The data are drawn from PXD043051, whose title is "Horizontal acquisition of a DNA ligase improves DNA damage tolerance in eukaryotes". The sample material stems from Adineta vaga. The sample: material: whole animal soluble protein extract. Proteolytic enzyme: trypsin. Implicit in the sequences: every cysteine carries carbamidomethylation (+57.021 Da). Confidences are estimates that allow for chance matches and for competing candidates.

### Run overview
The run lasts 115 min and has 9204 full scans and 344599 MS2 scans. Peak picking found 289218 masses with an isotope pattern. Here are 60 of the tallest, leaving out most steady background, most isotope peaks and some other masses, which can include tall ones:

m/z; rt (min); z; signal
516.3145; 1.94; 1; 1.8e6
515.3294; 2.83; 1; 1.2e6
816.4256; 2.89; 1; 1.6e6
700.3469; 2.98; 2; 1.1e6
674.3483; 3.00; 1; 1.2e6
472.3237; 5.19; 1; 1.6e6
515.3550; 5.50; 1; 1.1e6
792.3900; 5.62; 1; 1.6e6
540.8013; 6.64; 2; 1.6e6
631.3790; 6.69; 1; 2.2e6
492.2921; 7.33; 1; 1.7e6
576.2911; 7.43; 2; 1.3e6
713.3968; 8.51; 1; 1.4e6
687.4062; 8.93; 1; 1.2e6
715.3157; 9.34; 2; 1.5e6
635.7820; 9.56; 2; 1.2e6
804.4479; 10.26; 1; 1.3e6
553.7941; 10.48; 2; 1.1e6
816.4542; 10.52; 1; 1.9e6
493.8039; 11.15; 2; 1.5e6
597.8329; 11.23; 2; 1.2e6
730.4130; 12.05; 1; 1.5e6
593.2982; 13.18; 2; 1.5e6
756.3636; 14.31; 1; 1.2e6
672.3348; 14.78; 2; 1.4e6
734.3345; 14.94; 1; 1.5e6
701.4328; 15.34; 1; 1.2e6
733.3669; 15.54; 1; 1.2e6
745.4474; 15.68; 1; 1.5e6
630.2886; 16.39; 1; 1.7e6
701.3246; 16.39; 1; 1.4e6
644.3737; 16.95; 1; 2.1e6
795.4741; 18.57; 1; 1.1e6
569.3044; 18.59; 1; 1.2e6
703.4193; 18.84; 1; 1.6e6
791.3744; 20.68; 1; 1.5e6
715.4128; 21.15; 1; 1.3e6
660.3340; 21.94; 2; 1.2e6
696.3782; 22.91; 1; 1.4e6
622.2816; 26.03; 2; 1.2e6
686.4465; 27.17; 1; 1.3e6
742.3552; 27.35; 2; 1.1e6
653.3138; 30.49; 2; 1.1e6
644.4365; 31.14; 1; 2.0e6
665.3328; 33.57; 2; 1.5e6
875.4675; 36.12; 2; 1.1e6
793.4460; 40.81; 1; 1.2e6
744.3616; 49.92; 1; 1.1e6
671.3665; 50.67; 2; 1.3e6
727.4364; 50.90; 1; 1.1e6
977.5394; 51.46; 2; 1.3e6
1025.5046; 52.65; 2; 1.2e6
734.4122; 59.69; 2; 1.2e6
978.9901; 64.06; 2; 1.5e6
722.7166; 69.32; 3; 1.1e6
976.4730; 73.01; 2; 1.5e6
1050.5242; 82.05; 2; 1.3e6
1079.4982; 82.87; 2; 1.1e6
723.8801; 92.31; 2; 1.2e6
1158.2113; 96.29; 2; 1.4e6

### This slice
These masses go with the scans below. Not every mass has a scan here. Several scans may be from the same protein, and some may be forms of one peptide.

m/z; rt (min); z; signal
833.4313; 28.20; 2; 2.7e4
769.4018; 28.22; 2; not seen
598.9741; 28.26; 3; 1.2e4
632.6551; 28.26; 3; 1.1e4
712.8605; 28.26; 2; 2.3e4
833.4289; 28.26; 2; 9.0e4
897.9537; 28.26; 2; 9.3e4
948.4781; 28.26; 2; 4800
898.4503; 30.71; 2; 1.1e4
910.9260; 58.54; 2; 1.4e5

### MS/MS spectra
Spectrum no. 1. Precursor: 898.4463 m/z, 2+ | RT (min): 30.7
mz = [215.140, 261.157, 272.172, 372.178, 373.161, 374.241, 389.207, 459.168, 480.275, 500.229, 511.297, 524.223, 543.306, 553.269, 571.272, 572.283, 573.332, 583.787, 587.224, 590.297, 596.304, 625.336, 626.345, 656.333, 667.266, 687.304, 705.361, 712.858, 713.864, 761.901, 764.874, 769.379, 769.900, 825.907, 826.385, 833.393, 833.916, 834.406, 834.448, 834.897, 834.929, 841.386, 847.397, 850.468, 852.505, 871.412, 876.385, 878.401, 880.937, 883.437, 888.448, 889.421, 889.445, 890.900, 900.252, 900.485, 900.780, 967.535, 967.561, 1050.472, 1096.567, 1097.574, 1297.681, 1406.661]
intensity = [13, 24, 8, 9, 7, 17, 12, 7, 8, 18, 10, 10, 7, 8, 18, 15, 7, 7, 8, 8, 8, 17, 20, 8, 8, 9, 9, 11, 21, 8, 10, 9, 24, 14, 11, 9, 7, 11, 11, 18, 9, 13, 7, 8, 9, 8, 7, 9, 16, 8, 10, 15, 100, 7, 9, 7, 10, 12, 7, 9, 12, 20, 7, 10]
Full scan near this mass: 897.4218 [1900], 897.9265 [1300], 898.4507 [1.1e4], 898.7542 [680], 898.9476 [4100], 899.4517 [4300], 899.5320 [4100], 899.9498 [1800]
Matched peaks: y2 +NK at 261.16 | y3 +I at 374.24 | y4 +H at 511.30 | y5 +N at 625.34 | y7 +KV at 852.51 | y8 +D at 967.54 | y9 +E at 1096.57 | y12(2+) +QAE at 712.86 | y14(2+) +EL at 833.92 | b3 +EEL at 372.18 | b4 +Q at 500.23 | b5 +A at 571.27 | b5-H2O at 553.27 | parent-H2O(2+) at 889.45
Rank 1: EELQAEEDKVNHINK (about even, 50%); else EELQAEEDKVNHLNK (about even, 50%)
Mass alone cannot separate the I and L versions.

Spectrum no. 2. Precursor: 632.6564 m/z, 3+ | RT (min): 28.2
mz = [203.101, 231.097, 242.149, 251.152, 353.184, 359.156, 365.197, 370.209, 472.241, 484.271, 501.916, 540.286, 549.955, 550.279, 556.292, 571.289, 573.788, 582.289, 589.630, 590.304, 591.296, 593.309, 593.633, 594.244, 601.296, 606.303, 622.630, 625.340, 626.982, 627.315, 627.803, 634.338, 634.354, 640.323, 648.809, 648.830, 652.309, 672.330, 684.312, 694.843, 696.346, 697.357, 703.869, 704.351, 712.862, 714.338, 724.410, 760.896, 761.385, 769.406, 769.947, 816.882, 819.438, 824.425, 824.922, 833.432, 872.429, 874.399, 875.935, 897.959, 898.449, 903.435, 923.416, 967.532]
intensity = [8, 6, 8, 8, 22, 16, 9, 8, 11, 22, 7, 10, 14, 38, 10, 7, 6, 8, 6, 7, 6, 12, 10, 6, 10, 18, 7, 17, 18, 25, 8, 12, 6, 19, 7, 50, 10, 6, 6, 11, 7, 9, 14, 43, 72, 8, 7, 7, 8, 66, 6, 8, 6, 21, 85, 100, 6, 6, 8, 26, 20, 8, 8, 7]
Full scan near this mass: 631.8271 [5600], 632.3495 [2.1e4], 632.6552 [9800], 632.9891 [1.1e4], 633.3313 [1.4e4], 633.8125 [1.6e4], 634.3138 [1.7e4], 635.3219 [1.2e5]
Matched peaks: y5 at 625.34 | y6 +V at 724.41 | y8 +DK at 967.53 | y8(2+) at 484.27 | y11(2+) +AEE at 648.83 | y12(2+) +Q at 712.86 | y13(2+) +L at 769.41 | y14(2+) +Q at 833.43 | y15(2+) +E at 897.96 | b2 +TE at 231.10 | b3 +Q at 359.16 | b4 +L at 472.24 | y11-NH3(2+) at 640.32 | y12-NH3(2+) at 704.35 | y13-NH3(2+) at 760.90 | y14-H2O(2+) at 824.43 | y14-NH3(2+) at 824.92 | b5-H2O at 582.29 | b11-NH3(2+) at 627.80 | a2 at 203.10 | parent-NH3(3+) at 626.98 | int(QL) at 242.15 | int(HL) at 251.15 | int(QLQ) at 370.21 | parent-NH3(3+)+i at 627.32
Rank 1: TEQLQAEEDKVNHLNK (almost certain, 99%)

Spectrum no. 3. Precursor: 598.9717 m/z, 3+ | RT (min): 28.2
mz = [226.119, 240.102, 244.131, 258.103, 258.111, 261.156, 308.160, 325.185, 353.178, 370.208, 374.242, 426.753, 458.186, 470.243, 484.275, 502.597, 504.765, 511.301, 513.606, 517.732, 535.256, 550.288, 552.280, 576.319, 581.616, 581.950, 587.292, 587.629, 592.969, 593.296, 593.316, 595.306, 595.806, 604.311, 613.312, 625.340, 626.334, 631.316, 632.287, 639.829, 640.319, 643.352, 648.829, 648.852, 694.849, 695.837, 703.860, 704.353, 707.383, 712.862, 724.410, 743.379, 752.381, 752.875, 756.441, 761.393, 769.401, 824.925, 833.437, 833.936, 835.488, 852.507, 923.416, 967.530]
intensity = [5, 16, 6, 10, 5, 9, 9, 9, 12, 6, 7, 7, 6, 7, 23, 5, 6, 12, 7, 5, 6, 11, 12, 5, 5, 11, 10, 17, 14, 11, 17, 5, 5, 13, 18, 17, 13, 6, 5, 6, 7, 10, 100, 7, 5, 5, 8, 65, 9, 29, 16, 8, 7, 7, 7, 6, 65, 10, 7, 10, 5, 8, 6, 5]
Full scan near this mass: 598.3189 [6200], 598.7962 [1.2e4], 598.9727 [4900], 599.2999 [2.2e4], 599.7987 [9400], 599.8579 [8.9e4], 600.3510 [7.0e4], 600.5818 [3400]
Matched peaks: y2 +NK at 261.16 | y3 +I at 374.24 | y4 +H at 511.30 | y5 +N at 625.34 | y6 +V at 724.41 | y7 +K at 852.51 | y7(2+) at 426.75 | y8 +D at 967.53 | y8(2+) at 484.28 | y10(2+) +EE at 613.31 | y11(2+) +A at 648.83 | y12(2+) +Q at 712.86 | y13(2+) +L at 769.40 | y14(2+) +Q at 833.44 | b2 +EQ at 258.11 | y2-NH3 at 244.13 | y6-NH3 at 707.38 | y7-NH3 at 835.49 | y10-H2O(2+) at 604.31 | y11-H2O(2+) at 639.83 | y11-NH3(2+) at 640.32 | y12-H2O(2+) at 703.86 | y12-NH3(2+) at 704.35 | y14-NH3(2+) at 824.93 | b2-H2O at 240.10 | b3-H2O at 353.18 | b5-H2O at 552.28 | parent-H2O(3+) at 592.97 | parent-NH3(3+) at 593.30 | int(QLQ) at 370.21 | int(QAEE) at 458.19 | y14(2+)+i at 833.94
Rank 1: EQLQAEEDKVNHINK (about even, 50%); else EQLQAEEDKVNHLNK (about even, 50%)
Mass alone cannot separate the I and L versions.

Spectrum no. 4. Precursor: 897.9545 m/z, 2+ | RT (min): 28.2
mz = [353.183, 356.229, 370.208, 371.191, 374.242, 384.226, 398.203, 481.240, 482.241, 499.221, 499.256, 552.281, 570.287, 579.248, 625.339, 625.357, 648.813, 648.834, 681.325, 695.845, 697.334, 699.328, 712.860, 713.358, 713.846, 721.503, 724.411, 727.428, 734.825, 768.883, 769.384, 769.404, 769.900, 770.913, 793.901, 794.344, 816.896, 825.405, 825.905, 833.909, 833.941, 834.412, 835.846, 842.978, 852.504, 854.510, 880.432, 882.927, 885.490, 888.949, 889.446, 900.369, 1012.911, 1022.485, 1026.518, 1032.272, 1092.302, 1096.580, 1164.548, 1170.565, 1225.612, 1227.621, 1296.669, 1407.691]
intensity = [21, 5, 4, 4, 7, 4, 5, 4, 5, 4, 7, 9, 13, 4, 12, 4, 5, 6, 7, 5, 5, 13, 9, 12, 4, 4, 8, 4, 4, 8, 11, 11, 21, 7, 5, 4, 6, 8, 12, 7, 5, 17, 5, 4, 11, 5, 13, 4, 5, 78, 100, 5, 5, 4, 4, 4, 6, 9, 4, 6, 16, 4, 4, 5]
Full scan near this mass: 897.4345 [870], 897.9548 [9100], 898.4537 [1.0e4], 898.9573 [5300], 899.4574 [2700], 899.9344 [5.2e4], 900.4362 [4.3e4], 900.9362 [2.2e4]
Matched peaks: y3 +INK at 374.24 | y5 +NH at 625.34 | y6 +V at 724.41 | y7 +K at 852.50 | y9 +ED at 1096.58 | y10 +E at 1225.61 | y11 +A at 1296.67 | y11(2+) at 648.83 | y12(2+) +Q at 712.86 | y13(2+) +L at 769.40 | b3 +EQL at 371.19 | b4 +Q at 499.26 | b5 +A at 570.29 | b6 +E at 699.33 | b10 at 1170.57 | y3-H2O at 356.23 | y12-NH3 at 1407.69 | b3-H2O at 353.18 | b4-H2O at 481.24 | b5-H2O at 552.28 | b6-H2O at 681.33 | parent-H2O(2+) at 888.95 | parent-NH3(2+) at 889.45 | int(QLQ) at 370.21 | y12(2+)+i at 713.36 | y13(2+)+i at 769.90
Rank 1: EQLQAEEDKVNHINK (about even, 50%); else EQLQAEEDKVNHLNK (about even, 50%)
Mass alone cannot separate the I and L versions.

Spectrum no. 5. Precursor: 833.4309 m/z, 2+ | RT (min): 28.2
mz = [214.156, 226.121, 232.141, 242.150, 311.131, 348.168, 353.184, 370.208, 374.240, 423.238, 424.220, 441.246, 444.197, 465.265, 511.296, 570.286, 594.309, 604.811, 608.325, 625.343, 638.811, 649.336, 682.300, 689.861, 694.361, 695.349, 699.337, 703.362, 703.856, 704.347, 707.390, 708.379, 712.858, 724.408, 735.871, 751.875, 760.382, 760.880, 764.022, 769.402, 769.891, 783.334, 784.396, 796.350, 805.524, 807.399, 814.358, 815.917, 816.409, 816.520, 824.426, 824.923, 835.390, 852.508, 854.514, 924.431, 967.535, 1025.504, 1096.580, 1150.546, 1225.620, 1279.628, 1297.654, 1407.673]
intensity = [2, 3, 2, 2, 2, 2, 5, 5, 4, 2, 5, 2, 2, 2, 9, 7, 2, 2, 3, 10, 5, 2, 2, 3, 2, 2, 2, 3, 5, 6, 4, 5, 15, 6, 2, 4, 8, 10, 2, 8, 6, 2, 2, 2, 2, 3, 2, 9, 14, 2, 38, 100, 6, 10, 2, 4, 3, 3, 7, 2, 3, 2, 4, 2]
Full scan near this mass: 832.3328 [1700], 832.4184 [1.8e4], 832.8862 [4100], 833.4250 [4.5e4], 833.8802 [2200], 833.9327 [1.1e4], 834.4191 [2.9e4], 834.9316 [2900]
Matched peaks: y3 +INK at 374.24 | y4 +H at 511.30 | y5 +N at 625.34 | y6 +V at 724.41 | y7 +K at 852.51 | y8 +D at 967.54 | y9 +E at 1096.58 | y10 +E at 1225.62 | y12(2+) +QA at 712.86 | y13(2+) +L at 769.40 | b2 +QL at 242.15 | b3 +Q at 370.21 | b4 +A at 441.25 | b5 +E at 570.29 | b6 +E at 699.34 | b7 +D at 814.36 | b12(2+) at 703.36 | b13(2+) +N at 760.38 | y5-NH3 at 608.33 | y6-NH3 at 707.39 | y11-NH3 at 1279.63 | y12-NH3 at 1407.67 | y12-H2O(2+) at 703.86 | y12-NH3(2+) at 704.35 | y13-NH3(2+) at 760.88 | b3-NH3 at 353.18 | b4-H2O at 423.24 | b4-NH3 at 424.22 | b6-NH3 at 682.30 | b7-H2O at 796.35 | b8-H2O at 924.43 | b12-H2O(2+) at 694.36 | b13-NH3(2+) at 751.88 | a2 at 214.16 | parent-H2O(2+) at 824.43 | parent-NH3(2+) at 824.92
Rank 1: QLQAEEDKVNHINK (about even, 50%); else QLQAEEDKVNHLNK (about even, 50%)
Mass alone cannot separate the I and L versions.

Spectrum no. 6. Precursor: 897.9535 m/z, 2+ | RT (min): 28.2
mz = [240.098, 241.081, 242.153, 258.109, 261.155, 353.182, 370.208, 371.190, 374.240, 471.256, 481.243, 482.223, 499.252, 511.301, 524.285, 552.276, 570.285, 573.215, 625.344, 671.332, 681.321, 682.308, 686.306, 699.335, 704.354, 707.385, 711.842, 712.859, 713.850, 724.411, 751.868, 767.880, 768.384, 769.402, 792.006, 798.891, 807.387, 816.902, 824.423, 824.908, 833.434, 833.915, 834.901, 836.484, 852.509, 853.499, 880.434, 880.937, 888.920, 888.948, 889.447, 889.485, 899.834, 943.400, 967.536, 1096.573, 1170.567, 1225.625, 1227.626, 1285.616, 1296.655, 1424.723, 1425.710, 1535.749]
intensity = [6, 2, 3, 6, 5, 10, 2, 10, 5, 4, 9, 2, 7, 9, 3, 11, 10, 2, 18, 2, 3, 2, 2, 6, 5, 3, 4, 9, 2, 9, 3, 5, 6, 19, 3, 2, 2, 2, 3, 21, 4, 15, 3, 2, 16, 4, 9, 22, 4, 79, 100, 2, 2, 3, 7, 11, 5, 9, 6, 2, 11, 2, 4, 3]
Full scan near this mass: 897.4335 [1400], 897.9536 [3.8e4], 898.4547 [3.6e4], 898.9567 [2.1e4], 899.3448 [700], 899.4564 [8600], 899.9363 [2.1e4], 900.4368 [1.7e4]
Matched peaks: y2 +NK at 261.16 | y3 +I at 374.24 | y4 +H at 511.30 | y5 +N at 625.34 | y6 +V at 724.41 | y7 +K at 852.51 | y8 +D at 967.54 | y9 +E at 1096.57 | y10 +E at 1225.63 | y11 +A at 1296.66 | y12 +Q at 1424.72 | y12(2+) at 712.86 | y13(2+) +L at 769.40 | y14(2+) +Q at 833.43 | b2 +EQ at 258.11 | b3 +L at 371.19 | b4 +Q at 499.25 | b5 +A at 570.29 | b6 +E at 699.34 | b8 +ED at 943.40 | b10 +KV at 1170.57 | b13(2+) +NHI at 767.88 | b14(2+) +N at 824.91 | y6-NH3 at 707.39 | y12-NH3(2+) at 704.35 | y14-H2O(2+) at 824.42 | b2-H2O at 240.10 | b2-NH3 at 241.08 | b3-H2O at 353.18 | b4-H2O at 481.24 | b4-NH3 at 482.22 | b5-H2O at 552.28 | b6-H2O at 681.32 | b6-NH3 at 682.31 | a4 at 471.26 | parent-H2O(2+) at 888.95 | parent-NH3(2+) at 889.45 | int(QLQ) at 370.21 | b13(2+)+i at 768.38
Rank 1: EQLQAEEDKVNHINK (about even, 50%); else EQLQAEEDKVNHLNK (about even, 50%)
Mass alone cannot separate the I and L versions.

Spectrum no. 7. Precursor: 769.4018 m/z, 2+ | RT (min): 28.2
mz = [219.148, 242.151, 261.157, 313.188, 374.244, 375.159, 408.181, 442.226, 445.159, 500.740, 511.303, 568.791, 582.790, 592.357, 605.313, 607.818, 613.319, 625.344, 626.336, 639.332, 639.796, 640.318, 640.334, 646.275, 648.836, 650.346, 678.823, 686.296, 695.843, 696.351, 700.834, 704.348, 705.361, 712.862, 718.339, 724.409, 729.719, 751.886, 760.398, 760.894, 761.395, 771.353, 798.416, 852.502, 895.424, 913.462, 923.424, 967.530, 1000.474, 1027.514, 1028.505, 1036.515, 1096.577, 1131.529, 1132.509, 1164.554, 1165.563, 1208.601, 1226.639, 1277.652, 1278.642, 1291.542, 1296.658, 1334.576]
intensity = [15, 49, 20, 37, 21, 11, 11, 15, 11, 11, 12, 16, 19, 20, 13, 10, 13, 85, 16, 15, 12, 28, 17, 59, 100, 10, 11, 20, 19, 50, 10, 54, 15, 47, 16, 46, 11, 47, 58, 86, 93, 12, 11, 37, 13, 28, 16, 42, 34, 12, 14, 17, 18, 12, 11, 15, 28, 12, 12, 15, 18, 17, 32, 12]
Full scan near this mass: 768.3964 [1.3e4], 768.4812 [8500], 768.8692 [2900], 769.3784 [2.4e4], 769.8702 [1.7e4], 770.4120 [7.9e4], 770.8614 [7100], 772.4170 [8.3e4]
Matched peaks: y2 +NK at 261.16 | y3 +I at 374.24 | y4 +H at 511.30 | y5 +N at 625.34 | y6 +V at 724.41 | y7 +K at 852.50 | y8 +D at 967.53 | y9 +E at 1096.58 | y10(2+) +E at 613.32 | y11 +A at 1296.66 | y11(2+) at 648.84 | y12(2+) +Q at 712.86 | b2 +LQ at 242.15 | b3 +A at 313.19 | b4 +E at 442.23 | b6 +ED at 686.30 | b8 +KV at 913.46 | b9 +N at 1027.51 | b10 +H at 1164.55 | b10(2+) at 582.79 | b11 +I at 1277.65 | b11(2+) at 639.33 | b12(2+) +N at 696.35 | y10-NH3 at 1208.60 | y11-H2O at 1278.64 | y11-NH3(2+) at 640.32 | y12-NH3(2+) at 704.35 | parent-H2O(2+) at 760.40 | parent-NH3(2+) at 760.89 | int(AEED) at 445.16 | parent-NH3(2+)+i at 761.40
Rank 1: LQAEEDKVNHINK (about even, 50%); else LQAEEDKVNHLNK (about even, 50%)
Mass alone cannot separate the I and L versions.

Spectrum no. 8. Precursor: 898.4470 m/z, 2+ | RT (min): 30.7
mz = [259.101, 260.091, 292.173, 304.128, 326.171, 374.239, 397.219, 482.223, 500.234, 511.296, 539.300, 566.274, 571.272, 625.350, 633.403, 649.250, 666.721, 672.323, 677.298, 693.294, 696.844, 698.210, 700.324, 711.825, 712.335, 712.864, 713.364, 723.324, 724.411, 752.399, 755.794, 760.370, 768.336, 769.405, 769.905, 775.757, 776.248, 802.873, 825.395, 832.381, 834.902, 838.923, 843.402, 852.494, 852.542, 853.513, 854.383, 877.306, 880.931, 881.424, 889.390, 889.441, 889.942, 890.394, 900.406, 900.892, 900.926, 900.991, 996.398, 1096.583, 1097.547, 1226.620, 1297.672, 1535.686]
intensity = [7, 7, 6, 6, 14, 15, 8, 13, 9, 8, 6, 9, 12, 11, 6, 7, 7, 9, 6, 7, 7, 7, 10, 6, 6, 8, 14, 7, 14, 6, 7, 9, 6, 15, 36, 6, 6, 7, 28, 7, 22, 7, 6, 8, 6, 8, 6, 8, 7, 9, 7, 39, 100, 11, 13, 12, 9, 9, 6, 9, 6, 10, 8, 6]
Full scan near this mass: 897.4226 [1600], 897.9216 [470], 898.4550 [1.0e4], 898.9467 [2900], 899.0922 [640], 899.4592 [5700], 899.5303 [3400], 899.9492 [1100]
Matched peaks: y3 +INK at 374.24 | y4 +H at 511.30 | y5 +N at 625.35 | y6 +V at 724.41 | y7 +K at 852.49 | y9 +ED at 1096.58 | y12(2+) +QAE at 712.86 | y13(2+) +L at 769.41 | b4 at 500.23 | b5 +A at 571.27 | b6 +E at 700.32 | b12(2+) at 711.83 | b14(2+) +IN at 825.40 | b4-H2O at 482.22 | a6 at 672.32 | parent-H2O(2+) at 889.44 | parent-NH3(2+) at 889.94 | y12(2+)+i at 713.36
Rank 1: EELQAEEDKVNHINK (about even, 50%); else EELQAEEDKVNHLNK (about even, 50%)
Mass alone cannot separate the I and L versions.

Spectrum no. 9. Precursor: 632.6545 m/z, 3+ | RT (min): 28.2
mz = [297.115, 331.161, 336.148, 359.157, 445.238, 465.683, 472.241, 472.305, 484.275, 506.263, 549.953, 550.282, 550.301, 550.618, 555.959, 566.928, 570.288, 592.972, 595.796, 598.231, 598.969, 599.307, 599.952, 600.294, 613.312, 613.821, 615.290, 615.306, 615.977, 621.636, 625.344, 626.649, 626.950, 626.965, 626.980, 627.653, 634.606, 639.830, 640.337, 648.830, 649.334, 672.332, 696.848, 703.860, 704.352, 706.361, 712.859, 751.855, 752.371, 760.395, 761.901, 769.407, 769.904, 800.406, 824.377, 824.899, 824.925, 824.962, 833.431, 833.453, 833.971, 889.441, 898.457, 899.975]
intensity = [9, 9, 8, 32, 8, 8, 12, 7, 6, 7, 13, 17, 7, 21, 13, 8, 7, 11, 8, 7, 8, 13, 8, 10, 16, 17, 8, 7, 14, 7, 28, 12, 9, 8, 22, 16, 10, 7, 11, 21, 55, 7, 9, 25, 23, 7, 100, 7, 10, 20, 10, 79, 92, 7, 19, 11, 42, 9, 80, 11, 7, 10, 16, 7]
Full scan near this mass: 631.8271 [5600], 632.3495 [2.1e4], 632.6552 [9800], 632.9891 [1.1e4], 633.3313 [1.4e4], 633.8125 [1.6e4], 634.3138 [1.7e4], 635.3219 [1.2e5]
Same precursor as scan 2 and at about the same time. The peaks in common include scan 2's b3, b4, y5, y8(2+), y11(2+), y12(2+), y13(2+) and y14(2+).
Matched peaks: y5 at 625.34 | y8(2+) +DKV at 484.28 | y10(2+) +EE at 613.31 | y11(2+) +A at 648.83 | y12(2+) +Q at 712.86 | y13(2+) +L at 769.41 | y14(2+) +Q at 833.43 | y14(3+) at 555.96 | y15(3+) +E at 598.97 | b3 +TEQ at 359.16 | b4 +L at 472.24 | b5 +Q at 600.29 | y11-H2O(2+) at 639.83 | y12-H2O(2+) at 703.86 | y12-NH3(2+) at 704.35 | y13-H2O(2+) at 760.40 | y14-NH3(2+) at 824.93 | y15-NH3(2+) at 889.44 | a3 at 331.16 | parent-H2O(3+) at 626.65 | parent-NH3(3+) at 626.98 | y15(3+)+i at 599.31 | y13(2+)+i at 769.90
Rank 1: TEQLQAEEDKVNHLNK (highly likely, 90%)

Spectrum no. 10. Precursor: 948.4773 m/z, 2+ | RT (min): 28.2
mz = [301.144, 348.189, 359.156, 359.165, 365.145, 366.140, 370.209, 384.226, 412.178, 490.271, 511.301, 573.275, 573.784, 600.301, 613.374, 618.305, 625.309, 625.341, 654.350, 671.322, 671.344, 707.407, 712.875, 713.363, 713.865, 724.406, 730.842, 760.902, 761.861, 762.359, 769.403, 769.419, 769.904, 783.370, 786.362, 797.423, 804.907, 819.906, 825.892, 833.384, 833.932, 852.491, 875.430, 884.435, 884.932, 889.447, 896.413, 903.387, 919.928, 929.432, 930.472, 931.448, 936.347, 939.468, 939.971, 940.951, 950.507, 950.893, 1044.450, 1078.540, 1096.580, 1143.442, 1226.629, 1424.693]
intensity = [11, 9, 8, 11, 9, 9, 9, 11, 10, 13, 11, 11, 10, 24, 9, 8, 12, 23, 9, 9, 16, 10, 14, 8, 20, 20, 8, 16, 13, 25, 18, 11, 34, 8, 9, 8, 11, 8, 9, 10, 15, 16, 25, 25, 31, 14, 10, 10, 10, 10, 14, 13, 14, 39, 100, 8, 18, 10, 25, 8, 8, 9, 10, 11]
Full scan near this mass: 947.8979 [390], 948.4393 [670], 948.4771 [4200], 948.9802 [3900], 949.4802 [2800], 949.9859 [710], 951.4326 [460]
The same neutral mass as scan 9, at another charge and at about the same time. Shared peaks include that scan's b3, b5, y5 and y13(2+).
Matched peaks: y4 at 511.30 | y5 +N at 625.34 | y6 +V at 724.41 | y7 +K at 852.49 | y9 +ED at 1096.58 | y12 +QAE at 1424.69 | y13(2+) +L at 769.40 | b3 +TEQ at 359.16 | b5 +LQ at 600.30 | b6 +A at 671.34 | b8 +EE at 929.43 | b9 +D at 1044.45 | b13(2+) at 761.86 | b15(2+) +LN at 875.43 | y8-NH3 at 950.51 | y13-NH3(2+) at 760.90 | y15-NH3(2+) at 889.45 | parent-H2O(2+) at 939.47 | parent-NH3(2+) at 939.97 | int(QLQ) at 370.21
Rank 1: TEQLQAEEDKVNHLNK (almost certain, 99%)

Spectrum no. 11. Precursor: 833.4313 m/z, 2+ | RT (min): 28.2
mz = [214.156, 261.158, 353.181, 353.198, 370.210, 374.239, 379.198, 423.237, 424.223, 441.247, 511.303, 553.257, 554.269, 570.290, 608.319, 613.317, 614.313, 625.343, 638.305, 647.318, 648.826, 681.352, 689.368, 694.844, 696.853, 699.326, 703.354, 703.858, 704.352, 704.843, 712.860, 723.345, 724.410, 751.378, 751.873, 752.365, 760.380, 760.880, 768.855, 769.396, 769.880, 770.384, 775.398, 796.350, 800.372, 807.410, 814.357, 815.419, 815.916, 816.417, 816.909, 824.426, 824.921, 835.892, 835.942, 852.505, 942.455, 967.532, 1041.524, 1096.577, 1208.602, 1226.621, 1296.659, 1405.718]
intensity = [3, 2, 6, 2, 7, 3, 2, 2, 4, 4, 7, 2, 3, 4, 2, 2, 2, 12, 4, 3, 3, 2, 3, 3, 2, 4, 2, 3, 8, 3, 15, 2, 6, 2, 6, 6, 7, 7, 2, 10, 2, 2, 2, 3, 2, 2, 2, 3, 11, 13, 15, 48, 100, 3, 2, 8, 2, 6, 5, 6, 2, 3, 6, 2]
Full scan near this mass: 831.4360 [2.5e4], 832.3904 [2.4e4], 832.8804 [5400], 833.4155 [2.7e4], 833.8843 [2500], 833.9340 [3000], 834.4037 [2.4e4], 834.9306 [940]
Matched peaks: y2 +NK at 261.16 | y3 +I at 374.24 | y4 +H at 511.30 | y5 +N at 625.34 | y6 +V at 724.41 | y7 +K at 852.51 | y8 +D at 967.53 | y9 +E at 1096.58 | y10(2+) +E at 613.32 | y11 +A at 1296.66 | y11(2+) at 648.83 | y12(2+) +Q at 712.86 | y13(2+) +L at 769.40 | b3 +QLQ at 370.21 | b4 +A at 441.25 | b5 +E at 570.29 | b6 +E at 699.33 | b7 +D at 814.36 | b8 +K at 942.46 | b9 +V at 1041.52 | b12 +NHI at 1405.72 | b12(2+) at 703.35 | b13(2+) +N at 760.38 | y5-NH3 at 608.32 | y10-NH3 at 1208.60 | y12-H2O(2+) at 703.86 | y12-NH3(2+) at 704.35 | y13-NH3(2+) at 760.88 | b3-NH3 at 353.18 | b4-H2O at 423.24 | b4-NH3 at 424.22 | b5-NH3 at 553.26 | b7-H2O at 796.35 | b11-NH3(2+) at 638.31 | b12-NH3(2+) at 694.84 | b13-H2O(2+) at 751.38 | b13-NH3(2+) at 751.87 | a2 at 214.16 | parent-H2O(2+) at 824.43 | parent-NH3(2+) at 824.92
Rank 1: QLQAEEDKVNHINK (about even, 50%); else QLQAEEDKVNHLNK (about even, 50%)
Mass alone cannot separate the I and L versions.

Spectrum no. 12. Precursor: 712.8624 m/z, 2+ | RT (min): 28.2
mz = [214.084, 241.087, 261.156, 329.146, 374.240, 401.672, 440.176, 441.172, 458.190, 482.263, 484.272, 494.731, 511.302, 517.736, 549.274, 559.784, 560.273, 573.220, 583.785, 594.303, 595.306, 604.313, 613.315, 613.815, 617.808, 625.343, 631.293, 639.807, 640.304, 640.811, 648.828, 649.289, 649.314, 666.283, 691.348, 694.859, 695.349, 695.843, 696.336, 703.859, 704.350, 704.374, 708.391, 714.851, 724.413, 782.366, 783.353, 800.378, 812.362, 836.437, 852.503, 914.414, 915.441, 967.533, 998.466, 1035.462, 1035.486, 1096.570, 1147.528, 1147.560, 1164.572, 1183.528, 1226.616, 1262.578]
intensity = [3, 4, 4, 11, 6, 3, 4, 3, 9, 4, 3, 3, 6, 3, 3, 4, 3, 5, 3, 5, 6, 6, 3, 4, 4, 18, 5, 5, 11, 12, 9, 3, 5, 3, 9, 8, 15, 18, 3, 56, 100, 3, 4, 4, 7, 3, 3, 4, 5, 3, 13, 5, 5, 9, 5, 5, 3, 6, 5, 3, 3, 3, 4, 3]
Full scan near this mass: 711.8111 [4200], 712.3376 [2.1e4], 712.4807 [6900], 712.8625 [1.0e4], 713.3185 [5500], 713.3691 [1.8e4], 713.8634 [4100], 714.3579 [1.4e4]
Matched peaks: y2 +NK at 261.16 | y3 +I at 374.24 | y4 +H at 511.30 | y5 +N at 625.34 | y6 +V at 724.41 | y7 +K at 852.50 | y8 +D at 967.53 | y8(2+) at 484.27 | y9 +E at 1096.57 | y10(2+) +E at 613.32 | y11(2+) +A at 648.83 | b3 +QAE at 329.15 | b4 +E at 458.19 | b5 +D at 573.22 | b7 +KV at 800.38 | b8 +N at 914.41 | b10 +HI at 1164.57 | b11(2+) +N at 639.81 | y10-H2O(2+) at 604.31 | b4-H2O at 440.18 | b7-H2O at 782.37 | b7-NH3 at 783.35 | b9-NH3(2+) at 517.74 | b10-NH3 at 1147.53 | b11-NH3(2+) at 631.29 | parent-H2O(2+) at 703.86 | parent-NH3(2+) at 704.35 | y10(2+)+i at 613.82
Rank 1: QAEEDKVNHINK (about even, 50%); else QAEEDKVNHLNK (about even, 50%)
Mass alone cannot separate the I and L versions.

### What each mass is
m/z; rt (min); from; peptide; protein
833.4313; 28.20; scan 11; QLQAEEDKVNHINK (I or L uncertain); Myosin heavy chain (A0A814KYG7)
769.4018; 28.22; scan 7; LQAEEDKVNHINK (I or L uncertain); Myosin heavy chain (A0A814KYG7)
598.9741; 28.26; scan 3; EQLQAEEDKVNHINK (I or L uncertain); Myosin heavy chain (A0A814KYG7)
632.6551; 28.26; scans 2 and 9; TEQLQAEEDKVNHLNK; Myosin heavy chain (A0A814KYG7)
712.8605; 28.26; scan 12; QAEEDKVNHINK (I or L uncertain); Myosin heavy chain (A0A814KYG7)
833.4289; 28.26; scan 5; QLQAEEDKVNHINK (I or L uncertain); Myosin heavy chain (A0A814KYG7)
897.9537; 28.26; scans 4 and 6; EQLQAEEDKVNHINK (I or L uncertain); Myosin heavy chain (A0A814KYG7)
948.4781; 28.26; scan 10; TEQLQAEEDKVNHLNK; Myosin heavy chain (A0A814KYG7)
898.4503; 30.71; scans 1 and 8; EELQAEEDKVNHINK (I or L uncertain); Myosin heavy chain (A0A814KYG7) (or a close relative)
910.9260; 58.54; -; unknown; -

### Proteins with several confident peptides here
- Scans 1, 2, 3, 4, 5, 6, 7, 8, 9, 10, 11 and 12: 6 peptides of Myosin heavy chain (EDS130_LOCUS17796, A0A814KYG7, Adineta ricciae). These scans cover residues 1013-1028 of its 2309 residues. 1 of the peptides could also come from a close relative.